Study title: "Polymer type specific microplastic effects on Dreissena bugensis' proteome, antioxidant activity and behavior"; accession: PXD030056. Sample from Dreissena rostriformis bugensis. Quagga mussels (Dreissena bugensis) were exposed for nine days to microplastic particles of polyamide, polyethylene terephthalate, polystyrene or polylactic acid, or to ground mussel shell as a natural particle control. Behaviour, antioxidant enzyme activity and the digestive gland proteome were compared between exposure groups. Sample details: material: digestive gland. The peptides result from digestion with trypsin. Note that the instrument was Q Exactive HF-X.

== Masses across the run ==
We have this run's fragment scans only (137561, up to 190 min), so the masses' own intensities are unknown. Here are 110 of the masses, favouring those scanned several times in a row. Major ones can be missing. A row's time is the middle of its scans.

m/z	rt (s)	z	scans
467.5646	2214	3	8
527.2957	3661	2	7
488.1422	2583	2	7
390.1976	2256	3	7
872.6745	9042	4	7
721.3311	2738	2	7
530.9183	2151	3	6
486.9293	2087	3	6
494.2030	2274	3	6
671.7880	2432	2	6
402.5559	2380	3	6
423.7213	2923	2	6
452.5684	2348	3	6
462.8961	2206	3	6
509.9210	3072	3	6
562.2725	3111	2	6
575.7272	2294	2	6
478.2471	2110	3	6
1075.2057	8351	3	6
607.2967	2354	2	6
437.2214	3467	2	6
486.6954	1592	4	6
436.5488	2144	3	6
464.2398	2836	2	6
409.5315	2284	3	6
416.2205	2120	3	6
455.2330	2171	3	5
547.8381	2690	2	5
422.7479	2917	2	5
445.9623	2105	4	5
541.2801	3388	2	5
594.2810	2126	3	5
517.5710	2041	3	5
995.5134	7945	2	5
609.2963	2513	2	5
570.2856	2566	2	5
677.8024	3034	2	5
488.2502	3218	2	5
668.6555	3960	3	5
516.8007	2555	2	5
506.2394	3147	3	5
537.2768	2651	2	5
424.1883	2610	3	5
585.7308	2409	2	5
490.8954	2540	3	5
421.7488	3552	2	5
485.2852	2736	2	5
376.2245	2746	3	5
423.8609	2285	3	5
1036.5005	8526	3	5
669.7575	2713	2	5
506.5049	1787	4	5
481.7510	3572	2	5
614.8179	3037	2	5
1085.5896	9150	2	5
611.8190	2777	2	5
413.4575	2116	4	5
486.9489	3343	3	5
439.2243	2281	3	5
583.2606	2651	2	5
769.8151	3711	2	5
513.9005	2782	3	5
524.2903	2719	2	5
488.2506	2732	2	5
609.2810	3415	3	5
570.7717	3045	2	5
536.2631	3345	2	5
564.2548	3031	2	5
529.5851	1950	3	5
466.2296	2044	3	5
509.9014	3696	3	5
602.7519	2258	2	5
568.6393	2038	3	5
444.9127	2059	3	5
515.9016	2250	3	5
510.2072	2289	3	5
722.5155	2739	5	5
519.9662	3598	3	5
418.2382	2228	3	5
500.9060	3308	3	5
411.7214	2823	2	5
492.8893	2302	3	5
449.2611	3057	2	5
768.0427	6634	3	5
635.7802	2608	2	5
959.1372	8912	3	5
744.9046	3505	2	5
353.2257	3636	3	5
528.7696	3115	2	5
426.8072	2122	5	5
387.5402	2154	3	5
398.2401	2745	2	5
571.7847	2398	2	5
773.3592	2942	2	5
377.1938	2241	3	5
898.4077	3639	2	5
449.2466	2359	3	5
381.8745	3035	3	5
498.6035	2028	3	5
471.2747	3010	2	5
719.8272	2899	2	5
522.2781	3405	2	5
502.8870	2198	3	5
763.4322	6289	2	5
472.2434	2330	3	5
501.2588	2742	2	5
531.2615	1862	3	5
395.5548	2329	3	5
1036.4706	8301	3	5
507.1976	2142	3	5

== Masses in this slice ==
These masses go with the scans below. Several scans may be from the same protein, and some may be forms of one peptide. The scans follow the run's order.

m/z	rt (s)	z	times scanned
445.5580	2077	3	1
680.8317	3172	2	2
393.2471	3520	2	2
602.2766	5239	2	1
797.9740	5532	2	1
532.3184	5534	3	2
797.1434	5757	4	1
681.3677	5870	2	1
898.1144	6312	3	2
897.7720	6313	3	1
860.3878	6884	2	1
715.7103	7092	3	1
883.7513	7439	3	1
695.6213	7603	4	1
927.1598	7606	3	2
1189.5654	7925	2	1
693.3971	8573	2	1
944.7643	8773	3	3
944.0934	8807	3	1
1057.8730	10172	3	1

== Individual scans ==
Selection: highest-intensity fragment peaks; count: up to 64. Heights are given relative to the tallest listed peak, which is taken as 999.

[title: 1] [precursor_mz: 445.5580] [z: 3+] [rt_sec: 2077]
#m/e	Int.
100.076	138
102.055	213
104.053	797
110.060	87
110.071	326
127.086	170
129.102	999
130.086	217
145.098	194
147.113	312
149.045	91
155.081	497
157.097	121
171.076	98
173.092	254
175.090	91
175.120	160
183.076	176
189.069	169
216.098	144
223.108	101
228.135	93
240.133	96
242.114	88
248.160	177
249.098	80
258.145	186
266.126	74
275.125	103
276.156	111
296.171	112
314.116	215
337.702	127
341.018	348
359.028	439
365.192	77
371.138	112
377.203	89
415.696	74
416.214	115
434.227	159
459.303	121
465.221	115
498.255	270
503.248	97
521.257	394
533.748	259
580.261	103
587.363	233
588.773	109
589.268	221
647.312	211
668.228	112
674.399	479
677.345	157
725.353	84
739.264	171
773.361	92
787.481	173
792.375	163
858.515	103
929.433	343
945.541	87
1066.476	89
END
Peptide: TKDASETPN[Deamidated]SRK
Reliability: 25%
Close rivals: TSEKGPLTDEEK with an M+1 precursor, 20%; TKDASETPNSRK with an M+1 precursor, 15%; something else, 40%
Source protein: Protein transport protein sec16 (DPMN_070309, A0A9D3Z2X7, Dreissena polymorpha), if the peptide is right
Interpreted peaks, taking the likeliest candidate:
- y1-H2O, 129.102
- y1, 147.113
- b3^2, 173.092
- y1-NH3, 130.086
- imm. E, 102.055
- b4, 416.214
- b5, 503.248
- b8^2, 415.696

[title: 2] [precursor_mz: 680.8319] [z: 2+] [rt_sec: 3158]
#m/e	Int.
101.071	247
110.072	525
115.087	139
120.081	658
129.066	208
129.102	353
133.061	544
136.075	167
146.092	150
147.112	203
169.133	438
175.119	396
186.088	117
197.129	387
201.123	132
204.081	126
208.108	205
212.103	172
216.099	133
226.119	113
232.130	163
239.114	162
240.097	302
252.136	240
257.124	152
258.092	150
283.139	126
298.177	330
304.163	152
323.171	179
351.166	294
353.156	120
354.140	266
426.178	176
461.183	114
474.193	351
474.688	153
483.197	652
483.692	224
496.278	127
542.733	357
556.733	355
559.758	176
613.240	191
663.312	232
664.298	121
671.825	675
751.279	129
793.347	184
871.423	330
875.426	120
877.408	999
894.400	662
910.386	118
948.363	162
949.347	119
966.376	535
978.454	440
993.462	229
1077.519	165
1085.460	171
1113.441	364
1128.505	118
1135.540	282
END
Peptide: QPAAVTC[Carbamidomethyl]VTEER
Reliability: 99%
Source protein: Protein transport protein sec16 (DPMN_070309, A0A9D3Z2X7, Dreissena polymorpha)
Interpreted peaks:
- prec-H2O^2, 671.825
- y7, 894.400
- y1, 175.119
- b4-NH3, 351.166
- y10, 1135.540
- a1, 101.071
- y8, 993.462
- b2-H2O, 208.108
- y6, 793.347
- y10-NH3^2, 559.758
- y2, 304.163
- b2, 226.119

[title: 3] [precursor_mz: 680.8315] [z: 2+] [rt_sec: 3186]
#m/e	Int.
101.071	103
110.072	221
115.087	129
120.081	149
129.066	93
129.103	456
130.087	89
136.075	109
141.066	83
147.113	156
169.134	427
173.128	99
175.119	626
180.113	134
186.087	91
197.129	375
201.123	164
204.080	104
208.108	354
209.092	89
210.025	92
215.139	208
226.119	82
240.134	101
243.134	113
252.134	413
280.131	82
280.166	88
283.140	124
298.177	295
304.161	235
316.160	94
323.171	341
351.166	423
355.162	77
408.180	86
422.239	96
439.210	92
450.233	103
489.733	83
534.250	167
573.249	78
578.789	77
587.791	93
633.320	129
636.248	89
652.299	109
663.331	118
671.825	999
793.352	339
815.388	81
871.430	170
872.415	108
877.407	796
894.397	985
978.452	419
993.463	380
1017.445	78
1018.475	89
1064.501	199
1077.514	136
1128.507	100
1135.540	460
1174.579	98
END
The same precursor as scan 2 and at about the same time. The peaks in common include scan 2's b2, y1, y2, y6, y7, y8 and y10.
Peptide: QPAAVTC[Carbamidomethyl]VTEER
Reliability: 99%
Source protein: Protein transport protein sec16 (DPMN_070309, A0A9D3Z2X7, Dreissena polymorpha)
Interpreted peaks:
- prec-H2O^2, 671.825
- y7, 894.397
- y1, 175.119
- y10, 1135.540
- b4-NH3, 351.166
- y8, 993.463
- b2-H2O, 208.108
- y6, 793.352
- y2, 304.161
- y9, 1064.501
- y4, 534.250
- int VT, 201.123
- y5, 633.320
- a1, 101.071
- b5-NH3, 450.233
- int PAA, 240.134
- int VT-CO, 173.128
- b2-NH3, 209.092
- b2, 226.119
- b3-NH3, 280.131

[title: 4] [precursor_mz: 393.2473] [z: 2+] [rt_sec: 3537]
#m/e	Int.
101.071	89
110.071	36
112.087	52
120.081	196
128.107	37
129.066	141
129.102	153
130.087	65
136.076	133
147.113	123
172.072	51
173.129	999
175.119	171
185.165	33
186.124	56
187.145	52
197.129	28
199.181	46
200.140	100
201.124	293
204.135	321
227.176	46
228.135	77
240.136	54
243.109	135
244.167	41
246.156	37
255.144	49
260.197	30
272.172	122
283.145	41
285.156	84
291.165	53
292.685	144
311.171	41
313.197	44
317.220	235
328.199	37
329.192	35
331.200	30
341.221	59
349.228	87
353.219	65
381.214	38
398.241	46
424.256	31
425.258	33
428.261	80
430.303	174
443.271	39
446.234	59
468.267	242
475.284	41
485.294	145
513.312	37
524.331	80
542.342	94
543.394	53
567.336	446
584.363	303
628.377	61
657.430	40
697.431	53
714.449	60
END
Peptide: AGNILLGK
Reliability: 99%
Source protein: Protein kinase domain-containing protein (DPMN_063150, A0A9D4CB32, Dreissena polymorpha)
Interpreted peaks:
- y2, 204.135
- y3, 317.220
- y4, 430.303
- y1-H2O, 129.102
- b2, 129.066
- b3, 243.109
- y1, 147.113
- a2, 101.071
- int GNI, 285.156
- y1-NH3, 130.087
- y7, 714.449
- int NIL, 341.221
- y2-H2O, 186.124
- y7-NH3, 697.431
- int GNIL, 398.241
- y6, 657.430

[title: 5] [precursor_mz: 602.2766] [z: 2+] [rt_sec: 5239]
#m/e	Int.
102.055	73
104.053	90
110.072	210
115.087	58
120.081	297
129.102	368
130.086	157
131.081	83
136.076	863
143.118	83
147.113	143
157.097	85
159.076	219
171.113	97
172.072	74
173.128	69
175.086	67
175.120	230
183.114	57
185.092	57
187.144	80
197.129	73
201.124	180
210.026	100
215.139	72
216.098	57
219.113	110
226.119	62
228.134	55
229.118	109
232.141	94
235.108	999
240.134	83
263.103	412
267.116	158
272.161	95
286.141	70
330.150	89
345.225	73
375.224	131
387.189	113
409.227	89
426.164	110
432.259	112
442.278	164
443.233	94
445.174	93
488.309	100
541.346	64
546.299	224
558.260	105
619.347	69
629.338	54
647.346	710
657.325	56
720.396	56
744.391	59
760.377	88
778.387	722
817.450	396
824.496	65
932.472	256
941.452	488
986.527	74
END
Peptide: DFYMTNSIGR
Reliability: 99%
Source protein: NADH-ubiquinone oxidoreductase 75 kDa subunit, mitochondrial (DPMN_161257, A0A9D4IPI0, Dreissena polymorpha)
Interpreted peaks:
- a2, 235.108
- imm. Y, 136.076
- y7, 778.387
- y6, 647.346
- y8, 941.452
- b2, 263.103
- imm. F, 120.081
- y1, 175.120
- y5, 546.299
- int SI, 201.124
- y4, 432.259
- b3, 426.164
- int IG, 171.113
- y2, 232.141
- imm. M, 104.053
- y7-H2O, 760.377
- int IG-CO, 143.118
- y3, 345.225
- int SI-CO, 173.128
- int TN, 216.098
- int SI-H2O, 183.114
- y6-H2O, 629.338

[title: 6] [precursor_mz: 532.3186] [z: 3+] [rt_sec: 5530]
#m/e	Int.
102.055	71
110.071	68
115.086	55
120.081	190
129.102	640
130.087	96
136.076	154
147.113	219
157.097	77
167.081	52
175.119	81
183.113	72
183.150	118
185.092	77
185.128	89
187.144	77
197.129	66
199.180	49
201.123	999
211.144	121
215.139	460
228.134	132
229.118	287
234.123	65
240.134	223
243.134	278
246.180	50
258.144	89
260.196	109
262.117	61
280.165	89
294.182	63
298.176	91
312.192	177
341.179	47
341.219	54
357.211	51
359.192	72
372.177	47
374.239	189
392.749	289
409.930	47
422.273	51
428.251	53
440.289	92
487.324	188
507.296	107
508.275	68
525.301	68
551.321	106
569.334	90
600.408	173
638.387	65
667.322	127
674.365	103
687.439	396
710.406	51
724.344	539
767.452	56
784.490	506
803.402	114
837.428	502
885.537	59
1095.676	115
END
Peptide: LEEKPLTPSLLNLK
Reliability: 99%
Source protein: NADH-ubiquinone oxidoreductase 75 kDa subunit, mitochondrial (DPMN_161257, A0A9D4IPI0, Dreissena polymorpha)
Interpreted peaks:
- y1-H2O, 129.102
- y7, 784.490
- a2, 215.139
- y6, 687.439
- y7^2, 392.749
- b2, 243.134
- y1, 147.113
- y3, 374.239
- y4, 487.324
- int PLT, 312.192
- y5, 600.408
- y10, 1095.676
- y2, 260.196
- y1-NH3, 130.087
- int KPLT, 440.289
- int PSL, 298.176
- int PSL-H2O, 280.165
- imm. E, 102.055
- int PSLLN, 525.301
- int PSLLNL, 638.387
- int PLT-H2O, 294.182
- y8, 885.537
- int LLN, 341.219
- int SLLN, 428.251
- y3-NH3, 357.211
- b6, 710.406
- b3, 372.177

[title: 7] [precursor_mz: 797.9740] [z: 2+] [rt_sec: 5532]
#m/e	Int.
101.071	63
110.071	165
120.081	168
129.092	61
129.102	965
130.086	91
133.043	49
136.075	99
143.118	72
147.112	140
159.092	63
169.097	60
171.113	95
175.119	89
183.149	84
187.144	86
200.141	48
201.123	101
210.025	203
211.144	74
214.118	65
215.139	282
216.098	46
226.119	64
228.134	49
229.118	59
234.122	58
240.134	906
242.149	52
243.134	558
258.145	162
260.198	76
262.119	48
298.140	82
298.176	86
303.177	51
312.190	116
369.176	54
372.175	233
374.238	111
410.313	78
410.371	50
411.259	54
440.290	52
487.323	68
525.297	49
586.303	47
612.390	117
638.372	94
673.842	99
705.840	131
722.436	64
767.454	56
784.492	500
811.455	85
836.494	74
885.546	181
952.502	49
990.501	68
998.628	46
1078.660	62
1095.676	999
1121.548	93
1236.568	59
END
Same neutral mass as scan 6, at another charge and at about the same time. Shared peaks include that scan's b3, y1, y2, y3, y4, y7, y8 and y10.
Peptide: LEEKPLTPSLLNLK
Reliability: 99%
Source protein: NADH-ubiquinone oxidoreductase 75 kDa subunit, mitochondrial (DPMN_161257, A0A9D4IPI0, Dreissena polymorpha)
Interpreted peaks:
- y10, 1095.676
- y1-H2O, 129.102
- b2, 243.134
- y7, 784.492
- a2, 215.139
- b3, 372.175
- y8, 885.546
- y1, 147.112
- y11^2, 612.390
- int PLT, 312.190
- y3, 374.238
- y1-NH3, 130.086
- int PSL, 298.176
- b7, 811.455
- y2, 260.198
- y4, 487.323
- y10-NH3, 1078.660
- int PSLL, 411.259
- y9, 998.628

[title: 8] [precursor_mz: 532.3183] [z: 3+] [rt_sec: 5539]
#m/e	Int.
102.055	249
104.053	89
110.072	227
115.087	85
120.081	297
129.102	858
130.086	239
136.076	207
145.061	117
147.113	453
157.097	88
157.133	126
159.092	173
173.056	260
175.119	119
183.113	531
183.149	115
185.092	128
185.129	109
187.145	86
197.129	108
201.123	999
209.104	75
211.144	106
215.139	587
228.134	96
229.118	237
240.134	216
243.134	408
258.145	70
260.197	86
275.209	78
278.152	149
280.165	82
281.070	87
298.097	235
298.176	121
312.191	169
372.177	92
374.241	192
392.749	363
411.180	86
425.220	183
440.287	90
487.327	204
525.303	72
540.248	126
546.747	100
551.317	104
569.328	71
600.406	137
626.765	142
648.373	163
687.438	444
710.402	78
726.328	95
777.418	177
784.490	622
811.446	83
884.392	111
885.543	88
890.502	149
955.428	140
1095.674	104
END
The same neutral mass as scan 7, in a different charge state and at about the same time. Shared peaks include that scan's b7, y1, y2, y3, y4, y7, y8 and y10.
Peptide: LEEKPLTPSLLNLK
Reliability: 99%
Source protein: NADH-ubiquinone oxidoreductase 75 kDa subunit, mitochondrial (DPMN_161257, A0A9D4IPI0, Dreissena polymorpha)
Interpreted peaks:
- y1-H2O, 129.102
- y7, 784.490
- a2, 215.139
- y1, 147.113
- y6, 687.438
- b2, 243.134
- y7^2, 392.749
- imm. E, 102.055
- y1-NH3, 130.086
- y4, 487.327
- y3, 374.241
- int PLT, 312.191
- b8-H2O, 890.502
- y5, 600.406
- int PSL, 298.176
- y10, 1095.674
- b3, 372.177
- int KPLT, 440.287
- y8, 885.543
- y2, 260.197
- b7, 811.446
- int PSL-H2O, 280.165
- b6, 710.402
- int PSLLN, 525.303

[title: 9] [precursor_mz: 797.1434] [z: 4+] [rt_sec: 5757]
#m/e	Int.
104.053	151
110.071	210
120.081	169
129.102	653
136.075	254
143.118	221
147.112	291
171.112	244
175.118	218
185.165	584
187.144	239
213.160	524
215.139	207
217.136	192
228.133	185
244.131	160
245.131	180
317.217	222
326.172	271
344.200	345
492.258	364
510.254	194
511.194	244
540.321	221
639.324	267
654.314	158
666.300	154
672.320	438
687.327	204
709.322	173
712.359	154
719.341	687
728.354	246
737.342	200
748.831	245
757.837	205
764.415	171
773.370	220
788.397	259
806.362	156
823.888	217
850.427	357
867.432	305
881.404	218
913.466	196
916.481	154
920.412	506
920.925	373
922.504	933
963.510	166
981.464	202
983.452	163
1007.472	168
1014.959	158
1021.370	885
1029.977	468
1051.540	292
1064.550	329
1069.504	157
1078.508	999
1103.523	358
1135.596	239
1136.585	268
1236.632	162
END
Peptide: VLMLTLQNDPPSLDTGAEDKDQYKNYSK with an M+2 precursor
Reliability: 80%
Close rivals: VLMLTLQN[Deamidated]DPPSLDTGAEDKDQYKNYSK with an M+1 precursor, 5%; something else, 15%
Deamidation and a 13C precursor both add about 1 Da.
Source protein: Protein kinase domain-containing protein (DPMN_063150, A0A9D4CB32, Dreissena polymorpha)
Interpreted peaks, taking the likeliest candidate:
- y19^2, 1078.508
- y19^3, 719.341
- y1-H2O, 129.102
- a2, 185.165
- b2, 213.160
- y18^2, 1029.977
- b3, 344.200
- y1, 147.112
- imm. Y, 136.075
- b5-H2O, 540.321
- y13^2, 773.370
- y15^2, 881.404
- y14^2, 823.888
- y17^2, 981.464
- int PPSLD, 510.254
- y11^2, 709.322
- y19-H2O^2, 1069.504
- imm. M, 104.053

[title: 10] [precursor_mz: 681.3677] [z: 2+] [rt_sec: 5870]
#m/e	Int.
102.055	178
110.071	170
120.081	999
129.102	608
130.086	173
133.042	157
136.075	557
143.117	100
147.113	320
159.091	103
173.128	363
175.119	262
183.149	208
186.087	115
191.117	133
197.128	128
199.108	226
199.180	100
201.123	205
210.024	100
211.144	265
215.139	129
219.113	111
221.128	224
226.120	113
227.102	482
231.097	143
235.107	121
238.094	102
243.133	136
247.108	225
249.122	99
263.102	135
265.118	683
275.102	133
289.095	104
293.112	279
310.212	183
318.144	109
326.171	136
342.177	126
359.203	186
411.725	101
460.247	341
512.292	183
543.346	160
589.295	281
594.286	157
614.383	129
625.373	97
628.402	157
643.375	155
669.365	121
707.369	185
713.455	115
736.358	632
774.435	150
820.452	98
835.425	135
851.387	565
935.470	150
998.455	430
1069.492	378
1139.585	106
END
Peptide: no peptide assigned

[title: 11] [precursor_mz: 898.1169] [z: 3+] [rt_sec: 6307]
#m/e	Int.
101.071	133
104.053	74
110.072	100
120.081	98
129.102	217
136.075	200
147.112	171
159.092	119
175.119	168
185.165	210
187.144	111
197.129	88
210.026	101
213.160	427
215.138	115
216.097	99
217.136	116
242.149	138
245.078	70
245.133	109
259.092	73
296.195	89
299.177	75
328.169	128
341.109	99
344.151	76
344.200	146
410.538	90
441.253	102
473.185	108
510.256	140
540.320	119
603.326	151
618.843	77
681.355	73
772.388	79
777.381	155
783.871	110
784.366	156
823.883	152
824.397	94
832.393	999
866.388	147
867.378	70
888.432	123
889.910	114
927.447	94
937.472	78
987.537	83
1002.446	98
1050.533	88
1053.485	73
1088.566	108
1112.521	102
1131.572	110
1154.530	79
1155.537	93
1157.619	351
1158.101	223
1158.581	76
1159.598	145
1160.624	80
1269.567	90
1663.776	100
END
Peptide: VLMLTLQNDPPSLDTGAEDKDQYK with an M+1 precursor
Reliability: 85%
Close rivals: something else, 15%
Source protein: Protein kinase domain-containing protein (DPMN_063150, A0A9D4CB32, Dreissena polymorpha)
Interpreted peaks:
- y15^2, 832.393
- b2, 213.160
- y1-H2O, 129.102
- a2, 185.165
- imm. Y, 136.075
- y1, 147.112
- y14^2 iso1, 784.366
- y15-NH3^2, 823.883
- b3, 344.200
- int PPSLD, 510.256
- imm. Q, 101.071
- b5-H2O, 540.320
- y16^2, 889.910
- y14^2, 783.871
- y15, 1663.776
- y18-NH3^2, 1002.446
- y10 iso1, 1155.537
- y11, 1269.567
- y10, 1154.530
- imm. M, 104.053
- y5, 681.355
- y9, 1053.485

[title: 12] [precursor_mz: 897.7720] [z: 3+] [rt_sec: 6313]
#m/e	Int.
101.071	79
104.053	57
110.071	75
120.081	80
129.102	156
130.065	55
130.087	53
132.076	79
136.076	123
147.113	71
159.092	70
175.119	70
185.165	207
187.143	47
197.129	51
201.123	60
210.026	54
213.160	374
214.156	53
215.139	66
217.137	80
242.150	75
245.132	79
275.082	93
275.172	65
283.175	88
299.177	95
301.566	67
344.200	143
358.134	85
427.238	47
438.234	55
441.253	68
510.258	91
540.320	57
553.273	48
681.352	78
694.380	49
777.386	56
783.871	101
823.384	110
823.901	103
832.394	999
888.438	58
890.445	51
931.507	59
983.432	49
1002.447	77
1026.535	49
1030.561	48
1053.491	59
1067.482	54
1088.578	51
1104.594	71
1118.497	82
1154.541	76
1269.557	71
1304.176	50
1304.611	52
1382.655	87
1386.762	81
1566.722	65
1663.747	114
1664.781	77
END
Peptide: VLMLTLQNDPPSLDTGAEDKDQYK
Reliability: 90%
Source protein: Protein kinase domain-containing protein (DPMN_063150, A0A9D4CB32, Dreissena polymorpha)
Interpreted peaks:
- y15^2, 832.394
- b2, 213.160
- a2, 185.165
- y1-H2O, 129.102
- b3, 344.200
- imm. Y, 136.076
- y15-H2O^2, 823.384
- y14^2, 783.871
- int PPSLD, 510.258
- y12, 1382.655
- int QND, 358.134
- int LM-CO, 217.137
- int LM, 245.132
- imm. Q, 101.071
- y5, 681.352
- y18-NH3^2, 1002.447
- y10, 1154.541
- int LQ, 242.150
- y11, 1269.557
- y1, 147.113
- int LT, 215.139
- y14, 1566.722
- int SL, 201.123
- y9, 1053.491
- b5-H2O, 540.320
- imm. M, 104.053
- y3, 438.234
- y19^2, 1067.482
- y1-NH3, 130.087
- int LQ-CO, 214.156
- int LT-H2O, 197.129
- y4, 553.273
- int LT-CO, 187.143

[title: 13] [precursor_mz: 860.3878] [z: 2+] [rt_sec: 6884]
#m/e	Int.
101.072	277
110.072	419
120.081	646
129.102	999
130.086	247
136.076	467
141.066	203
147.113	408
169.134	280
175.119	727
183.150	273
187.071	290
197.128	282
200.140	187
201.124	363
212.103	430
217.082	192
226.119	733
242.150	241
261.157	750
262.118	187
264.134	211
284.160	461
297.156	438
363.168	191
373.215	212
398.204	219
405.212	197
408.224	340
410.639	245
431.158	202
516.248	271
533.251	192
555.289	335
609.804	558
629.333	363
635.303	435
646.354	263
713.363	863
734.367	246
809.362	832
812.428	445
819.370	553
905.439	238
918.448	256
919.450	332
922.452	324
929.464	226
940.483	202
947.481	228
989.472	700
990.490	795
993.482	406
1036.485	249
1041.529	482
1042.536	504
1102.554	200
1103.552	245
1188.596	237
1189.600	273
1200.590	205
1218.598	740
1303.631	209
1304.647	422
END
Peptide: none found

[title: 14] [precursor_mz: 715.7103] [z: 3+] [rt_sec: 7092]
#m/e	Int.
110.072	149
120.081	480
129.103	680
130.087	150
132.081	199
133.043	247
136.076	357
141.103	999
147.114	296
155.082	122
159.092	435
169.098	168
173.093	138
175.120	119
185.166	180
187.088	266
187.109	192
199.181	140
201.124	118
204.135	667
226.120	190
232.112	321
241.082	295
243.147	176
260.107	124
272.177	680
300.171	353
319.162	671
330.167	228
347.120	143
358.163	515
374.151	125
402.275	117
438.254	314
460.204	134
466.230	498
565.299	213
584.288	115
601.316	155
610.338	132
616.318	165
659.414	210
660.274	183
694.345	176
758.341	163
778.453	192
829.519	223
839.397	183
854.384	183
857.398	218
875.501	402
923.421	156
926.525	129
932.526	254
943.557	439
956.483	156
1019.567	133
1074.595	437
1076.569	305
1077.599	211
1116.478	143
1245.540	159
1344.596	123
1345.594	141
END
Peptide: unidentified

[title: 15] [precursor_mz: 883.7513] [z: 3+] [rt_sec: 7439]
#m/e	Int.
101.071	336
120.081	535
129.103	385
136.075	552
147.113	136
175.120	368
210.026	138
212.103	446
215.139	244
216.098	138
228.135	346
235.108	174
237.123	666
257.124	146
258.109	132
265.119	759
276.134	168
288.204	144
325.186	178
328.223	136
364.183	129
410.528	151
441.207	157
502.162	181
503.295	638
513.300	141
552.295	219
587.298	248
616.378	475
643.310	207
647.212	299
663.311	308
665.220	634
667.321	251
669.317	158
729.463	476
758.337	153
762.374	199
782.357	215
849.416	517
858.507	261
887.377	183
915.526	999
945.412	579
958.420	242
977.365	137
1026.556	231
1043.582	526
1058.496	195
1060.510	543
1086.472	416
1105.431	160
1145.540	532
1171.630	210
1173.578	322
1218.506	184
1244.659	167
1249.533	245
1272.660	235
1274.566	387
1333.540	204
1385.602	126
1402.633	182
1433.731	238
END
Peptide: DRLYDVSPNLVQYGAAEDAN[Deamidated]YFK
Reliability: 90%
Source protein: NADH-ubiquinone oxidoreductase 75 kDa subunit, mitochondrial (DPMN_161257, A0A9D4IPI0, Dreissena polymorpha)
Interpreted peaks:
- imm. Y, 136.075
- b9, 1060.510
- imm. F, 120.081
- b7, 849.416
- y10, 1086.472
- y1-H2O, 129.103
- imm. Q, 101.071
- b10, 1173.578
- b5, 663.311
- b10^2, 587.298
- y11, 1249.533
- y8, 958.420
- b11, 1272.660
- y5, 643.310
- b6, 762.374
- y7, 887.377
- int PNL, 325.186
- a11, 1244.659
- y6, 758.337
- y1, 147.113

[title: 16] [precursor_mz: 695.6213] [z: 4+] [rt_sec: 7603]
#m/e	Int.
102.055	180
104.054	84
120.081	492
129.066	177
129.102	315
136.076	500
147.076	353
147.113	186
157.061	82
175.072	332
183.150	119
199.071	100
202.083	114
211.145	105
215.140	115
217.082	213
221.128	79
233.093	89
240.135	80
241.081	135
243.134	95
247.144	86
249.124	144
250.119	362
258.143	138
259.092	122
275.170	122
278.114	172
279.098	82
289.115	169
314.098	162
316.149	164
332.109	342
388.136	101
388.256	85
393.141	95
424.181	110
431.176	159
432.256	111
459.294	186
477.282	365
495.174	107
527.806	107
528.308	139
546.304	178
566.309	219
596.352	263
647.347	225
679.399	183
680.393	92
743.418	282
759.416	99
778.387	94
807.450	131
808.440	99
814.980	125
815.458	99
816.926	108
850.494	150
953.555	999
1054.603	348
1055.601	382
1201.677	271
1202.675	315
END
Compared with scan 5, this peptide measures about 1575.92 Da heavier. Shared peaks include scan 5's y4, y5, y6 and y7.
Peptide: LEEKPLTPSLLNLKDFYMTNSIGR
Reliability: 60%
Close rivals: something else, 40%
Source protein: NADH-ubiquinone oxidoreductase 75 kDa subunit, mitochondrial (DPMN_161257, A0A9D4IPI0, Dreissena polymorpha), if the peptide is right
Interpreted peaks:
- imm. Y, 136.076
- imm. F, 120.081
- y6, 647.347
- imm. E, 102.055
- y5, 546.304
- a2, 215.140
- y4, 432.256
- b2, 243.134
- y7, 778.387
- imm. M, 104.054
Probable co-eluting peptide: SSNYDTDVFTPLFHAIQK, charge 3, m/z 695.01; its peaks: y1 147.113, b2 175.072, y2 275.170, b3 289.115, y3 388.256, y4 459.294, y5 596.352, y6 743.418, y8 953.555, y9 1054.603, y10 1201.677

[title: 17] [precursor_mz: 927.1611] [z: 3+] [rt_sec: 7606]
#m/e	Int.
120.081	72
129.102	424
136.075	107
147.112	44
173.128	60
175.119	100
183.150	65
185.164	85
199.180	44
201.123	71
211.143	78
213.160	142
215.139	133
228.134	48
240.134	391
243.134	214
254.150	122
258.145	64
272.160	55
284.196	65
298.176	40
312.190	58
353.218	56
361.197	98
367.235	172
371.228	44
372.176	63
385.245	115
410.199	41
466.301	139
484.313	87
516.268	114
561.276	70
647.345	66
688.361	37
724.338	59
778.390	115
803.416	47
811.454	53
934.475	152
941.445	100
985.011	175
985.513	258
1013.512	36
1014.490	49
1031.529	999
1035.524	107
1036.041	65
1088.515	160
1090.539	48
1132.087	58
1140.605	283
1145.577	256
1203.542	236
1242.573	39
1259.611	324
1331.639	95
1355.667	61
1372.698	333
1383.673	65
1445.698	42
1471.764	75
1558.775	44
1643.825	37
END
Compared with scan 6, the neutral mass is about 1184.53 Da heavier. Recurring here: scan 6's b2 and b3. Shifted by that mass, divided by the ion's charge: that scan's y1 to 1331.639 (y11 here), y3 to 1558.775 (y13 here), y7^2 to 985.011 (y17^2 here).
Peptide: LEEKPLTPSLLNLKDFYMTNSIGR
Reliability: 99%
Source protein: NADH-ubiquinone oxidoreductase 75 kDa subunit, mitochondrial (DPMN_161257, A0A9D4IPI0, Dreissena polymorpha)
Interpreted peaks:
- int SIG-H2O, 240.134
- y20^2, 1140.605
- y17^2 iso1, 985.513
- y10, 1203.542
- b2, 243.134
- y17^2, 985.011
- y9, 1088.515
- a2, 215.139
- y7, 778.390
- imm. Y, 136.075
- y1, 175.119
- y8, 941.445
- y11, 1331.639
- imm. F, 120.081
- y6, 647.345
- int SIG, 258.145
- b3, 372.176
- y20-NH3^2, 1132.087
- int PLT, 312.190
- b7, 811.454
- y13, 1558.775
- int PSL, 298.176

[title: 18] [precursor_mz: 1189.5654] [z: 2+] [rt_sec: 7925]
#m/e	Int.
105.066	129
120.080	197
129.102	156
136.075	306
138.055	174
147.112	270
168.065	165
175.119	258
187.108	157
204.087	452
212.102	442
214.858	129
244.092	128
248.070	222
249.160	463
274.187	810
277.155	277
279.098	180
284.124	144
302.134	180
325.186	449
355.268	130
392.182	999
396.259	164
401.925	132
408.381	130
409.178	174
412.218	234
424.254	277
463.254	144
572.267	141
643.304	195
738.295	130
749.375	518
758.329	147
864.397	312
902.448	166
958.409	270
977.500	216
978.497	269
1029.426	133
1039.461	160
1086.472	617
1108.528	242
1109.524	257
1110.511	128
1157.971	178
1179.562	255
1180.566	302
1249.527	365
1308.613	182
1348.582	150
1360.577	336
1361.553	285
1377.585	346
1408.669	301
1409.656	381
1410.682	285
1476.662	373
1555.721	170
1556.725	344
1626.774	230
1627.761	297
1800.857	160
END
Relative to scan 15, the neutral mass is about 271.12 Da lighter. Recurring here: that scan's y1, y5, y6, y8, y10 and y11. Moved by the same mass: scan 15's b10 to 902.448 (b8 here).
Peptide: LYDVSPNLVQYGAAEDAN[Deamidated]YFK
Reliability: 90%
Source protein: NADH-ubiquinone oxidoreductase 75 kDa subunit, mitochondrial (DPMN_161257, A0A9D4IPI0, Dreissena polymorpha)
Interpreted peaks:
- b3, 392.182
- y10, 1086.472
- a2, 249.160
- int PNL, 325.186
- y13, 1476.662
- y11, 1249.527
- y12, 1377.585
- y12-NH3, 1360.577
- imm. Y, 136.075
- prec-H2O^2, 1180.566
- b2, 277.155
- int PNLV, 424.254
- y1, 147.112
- y8, 958.409
- int SPNL, 412.218
- imm. F, 120.080
- y5, 643.304
- int DVS, 302.134
- b8, 902.448
- y16, 1800.857
- y1-H2O, 129.102
- y6, 758.329
- int DVS-H2O, 284.124
- y4, 572.267
- y9, 1029.426

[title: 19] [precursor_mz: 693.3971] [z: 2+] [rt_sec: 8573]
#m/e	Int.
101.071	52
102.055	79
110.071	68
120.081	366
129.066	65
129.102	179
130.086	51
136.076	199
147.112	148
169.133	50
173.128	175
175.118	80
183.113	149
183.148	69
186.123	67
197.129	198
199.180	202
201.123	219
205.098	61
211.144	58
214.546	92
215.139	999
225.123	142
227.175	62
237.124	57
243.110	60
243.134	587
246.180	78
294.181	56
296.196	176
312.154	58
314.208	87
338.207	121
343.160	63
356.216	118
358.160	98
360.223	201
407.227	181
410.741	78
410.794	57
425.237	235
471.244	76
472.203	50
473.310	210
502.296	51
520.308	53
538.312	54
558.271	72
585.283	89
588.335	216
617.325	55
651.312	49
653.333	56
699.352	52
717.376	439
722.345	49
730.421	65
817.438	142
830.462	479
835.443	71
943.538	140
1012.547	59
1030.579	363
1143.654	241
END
Peptide: EILSLIEDLNVK
Reliability: 99%
Source protein: Uncharacterized protein (DPMN_170882, A0A9D4IDM3, Dreissena polymorpha)
Interpreted peaks:
- a2, 215.139
- b2, 243.134
- y7, 830.462
- y6, 717.376
- y9, 1030.579
- y10, 1143.654
- b4-H2O, 425.237
- int LS, 201.123
- y5, 588.335
- y4, 473.310
- int IL-CO, 199.180
- y3, 360.223
- y7-NH3^2, 407.227
- y1-H2O, 129.102
- int ILS-H2O, 296.196
- int LS-CO, 173.128
- int LS-H2O, 183.113
- y1, 147.112
- b2-H2O, 225.123
- y8, 943.538
- b3-H2O, 338.207
- b3, 356.216
- int IED, 358.160
- int ILS, 314.208
- a1, 102.055
- y2, 246.180
- int LIED, 471.244
- int DLN, 343.160
- int IL, 227.175
- y1-NH3, 130.086
- int EDLN, 472.203

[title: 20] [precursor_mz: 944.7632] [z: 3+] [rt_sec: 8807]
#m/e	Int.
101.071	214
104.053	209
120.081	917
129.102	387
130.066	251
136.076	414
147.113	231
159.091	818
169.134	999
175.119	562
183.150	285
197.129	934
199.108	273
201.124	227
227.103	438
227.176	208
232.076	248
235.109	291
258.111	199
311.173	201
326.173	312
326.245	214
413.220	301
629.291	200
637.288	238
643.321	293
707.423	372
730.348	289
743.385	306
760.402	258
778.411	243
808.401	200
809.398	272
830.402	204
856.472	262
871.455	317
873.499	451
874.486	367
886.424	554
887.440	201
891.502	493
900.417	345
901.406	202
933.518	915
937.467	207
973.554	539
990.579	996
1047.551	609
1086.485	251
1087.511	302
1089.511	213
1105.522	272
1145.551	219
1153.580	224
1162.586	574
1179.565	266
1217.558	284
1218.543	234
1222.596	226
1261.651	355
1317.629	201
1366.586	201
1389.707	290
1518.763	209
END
Peptide: HTFVGTPC[Carbamidomethyl]WMAPEVMEQVTGYDFK with an M+2 precursor
Reliability: 80%
Close rivals: something else, 20%
Source protein: Protein kinase domain-containing protein (DPMN_063150, A0A9D4CB32, Dreissena polymorpha), if the peptide is right
Interpreted peaks:
- imm. F, 120.081
- imm. W, 159.091
- imm. Y, 136.076
- y1-H2O, 129.102
- b8, 900.417
- b6, 643.321
- y6, 730.348
- y10, 1217.558
- b9, 1086.485
- y1, 147.113
- imm. Q, 101.071
- imm. M, 104.053
- y5, 629.291

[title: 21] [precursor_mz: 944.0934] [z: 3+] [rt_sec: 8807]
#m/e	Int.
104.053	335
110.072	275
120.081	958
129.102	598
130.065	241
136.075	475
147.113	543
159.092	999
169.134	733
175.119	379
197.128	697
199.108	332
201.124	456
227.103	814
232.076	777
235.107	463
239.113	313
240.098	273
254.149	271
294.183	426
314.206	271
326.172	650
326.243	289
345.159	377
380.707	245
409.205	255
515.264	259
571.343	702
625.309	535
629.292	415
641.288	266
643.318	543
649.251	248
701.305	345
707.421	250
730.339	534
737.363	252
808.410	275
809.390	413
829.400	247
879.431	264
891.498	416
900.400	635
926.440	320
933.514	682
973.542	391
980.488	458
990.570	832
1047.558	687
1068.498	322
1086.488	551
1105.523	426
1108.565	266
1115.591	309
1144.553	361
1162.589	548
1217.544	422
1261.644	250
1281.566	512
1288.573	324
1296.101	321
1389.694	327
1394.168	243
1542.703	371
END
Peptide: HTFVGTPC[Carbamidomethyl]WMAPEVMEQVTGYDFK
Reliability: 99%
Source protein: Protein kinase domain-containing protein (DPMN_063150, A0A9D4CB32, Dreissena polymorpha)
Interpreted peaks:
- imm. W, 159.092
- imm. F, 120.081
- int PEV, 326.172
- b8, 900.400
- y1-H2O, 129.102
- b9, 1086.488
- y1, 147.113
- b6, 643.318
- b6-H2O, 625.309
- y6, 730.339
- imm. Y, 136.075
- y2, 294.183
- b10, 1217.544
- y5, 629.292
- y13, 1542.703
- imm. M, 104.053
- b11, 1288.573
- y9-H2O, 1068.498
- b2, 239.113
- imm. H, 110.072
- y3, 409.205
- y7, 829.400

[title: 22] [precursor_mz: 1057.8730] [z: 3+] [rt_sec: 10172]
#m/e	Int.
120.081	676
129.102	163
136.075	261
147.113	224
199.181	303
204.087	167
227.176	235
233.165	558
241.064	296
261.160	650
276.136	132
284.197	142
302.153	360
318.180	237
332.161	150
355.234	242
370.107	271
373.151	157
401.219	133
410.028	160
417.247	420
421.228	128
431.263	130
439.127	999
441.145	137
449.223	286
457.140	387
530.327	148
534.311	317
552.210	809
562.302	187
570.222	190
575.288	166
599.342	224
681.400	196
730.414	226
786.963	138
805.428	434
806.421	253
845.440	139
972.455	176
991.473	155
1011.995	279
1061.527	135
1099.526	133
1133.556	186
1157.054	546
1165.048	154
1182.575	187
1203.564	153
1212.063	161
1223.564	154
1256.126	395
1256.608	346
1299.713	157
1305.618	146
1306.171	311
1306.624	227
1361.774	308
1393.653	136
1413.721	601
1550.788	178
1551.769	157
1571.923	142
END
Peptide: FLMGLVFNQVC[Carbamidomethyl]AIQHPLDAATDALEAQAK
Reliability: 98%
Source protein: Uncharacterized protein (DPMN_170882, A0A9D4IDM3, Dreissena polymorpha)
Interpreted peaks:
- imm. F, 120.081
- b2, 261.160
- y14, 1413.721
- a2, 233.165
- y4, 417.247
- y23^2, 1256.126
- int LMG, 302.153
- a5, 534.311
- b4, 449.223
- y19^2, 1011.995
- y7, 730.414
- y1, 147.113
- b5, 562.302
- y22^2, 1182.575
- y15, 1550.788
- y1-H2O, 129.102
- y12, 1203.564
- y8, 845.440
- y20^2, 1061.527
- int MGLV, 401.219
- a4, 421.228

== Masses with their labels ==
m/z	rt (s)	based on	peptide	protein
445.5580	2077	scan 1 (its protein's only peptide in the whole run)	TKDASETPN[Deamidated]SRK (only a guess)	Protein transport protein sec16 (A0A9D3Z2X7), if the peptide is right (rests on one peptide)
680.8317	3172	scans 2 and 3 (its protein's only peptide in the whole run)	QPAAVTC[Carbamidomethyl]VTEER	Protein transport protein sec16 (A0A9D3Z2X7) (rests on one peptide)
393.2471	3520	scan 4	AGNILLGK	Protein kinase domain-containing protein (A0A9D4CB32)
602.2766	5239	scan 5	DFYMTNSIGR	NADH-ubiquinone oxidoreductase 75 kDa subunit, mitochondrial (A0A9D4IPI0)
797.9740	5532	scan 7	LEEKPLTPSLLNLK	NADH-ubiquinone oxidoreductase 75 kDa subunit, mitochondrial (A0A9D4IPI0)
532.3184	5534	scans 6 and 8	LEEKPLTPSLLNLK	NADH-ubiquinone oxidoreductase 75 kDa subunit, mitochondrial (A0A9D4IPI0)
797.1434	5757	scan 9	VLMLTLQNDPPSLDTGAEDKDQYKNYSK with an M+2 precursor (uncertain)	Protein kinase domain-containing protein (A0A9D4CB32)
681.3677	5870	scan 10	unknown	-
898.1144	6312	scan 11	VLMLTLQNDPPSLDTGAEDKDQYK with an M+1 precursor	Protein kinase domain-containing protein (A0A9D4CB32)
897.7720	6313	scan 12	VLMLTLQNDPPSLDTGAEDKDQYK	Protein kinase domain-containing protein (A0A9D4CB32)
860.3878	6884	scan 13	unknown	-
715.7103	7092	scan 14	unknown	-
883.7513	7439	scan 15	DRLYDVSPNLVQYGAAEDAN[Deamidated]YFK	NADH-ubiquinone oxidoreductase 75 kDa subunit, mitochondrial (A0A9D4IPI0)
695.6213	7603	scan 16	LEEKPLTPSLLNLKDFYMTNSIGR (uncertain)	NADH-ubiquinone oxidoreductase 75 kDa subunit, mitochondrial (A0A9D4IPI0), if the peptide is right
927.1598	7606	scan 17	LEEKPLTPSLLNLKDFYMTNSIGR	NADH-ubiquinone oxidoreductase 75 kDa subunit, mitochondrial (A0A9D4IPI0)
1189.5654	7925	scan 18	LYDVSPNLVQYGAAEDAN[Deamidated]YFK	NADH-ubiquinone oxidoreductase 75 kDa subunit, mitochondrial (A0A9D4IPI0)
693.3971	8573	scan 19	EILSLIEDLNVK	Uncharacterized protein (A0A9D4IDM3)
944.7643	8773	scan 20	HTFVGTPC[Carbamidomethyl]WMAPEVMEQVTGYDFK with an M+2 precursor (uncertain)	Protein kinase domain-containing protein (A0A9D4CB32), if the peptide is right
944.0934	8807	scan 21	HTFVGTPC[Carbamidomethyl]WMAPEVMEQVTGYDFK	Protein kinase domain-containing protein (A0A9D4CB32)
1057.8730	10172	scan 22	FLMGLVFNQVC[Carbamidomethyl]AIQHPLDAATDALEAQAK	Uncharacterized protein (A0A9D4IDM3)

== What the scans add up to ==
- Scans 4, 9, 11, 12 and 21: 4 peptides of Protein kinase domain-containing protein (DPMN_063150, A0A9D4CB32, Dreissena polymorpha). These scans cover residues 4-11, 39-62 and 90-117 of its 289 residues. Scan 20 may belong here too.
- Scans 5, 6, 7, 8, 15, 17 and 18: 5 peptides of NADH-ubiquinone oxidoreductase 75 kDa subunit, mitochondrial (DPMN_161257, A0A9D4IPI0, Dreissena polymorpha). These scans cover residues 648-670 and 683-706 of its 722 residues. Scan 16 may belong here too.
- Scans 19 and 22: 2 peptides of Uncharacterized protein (DPMN_170882, A0A9D4IDM3, Dreissena polymorpha). These scans cover residues 81-92 and 117-145 of its 333 residues.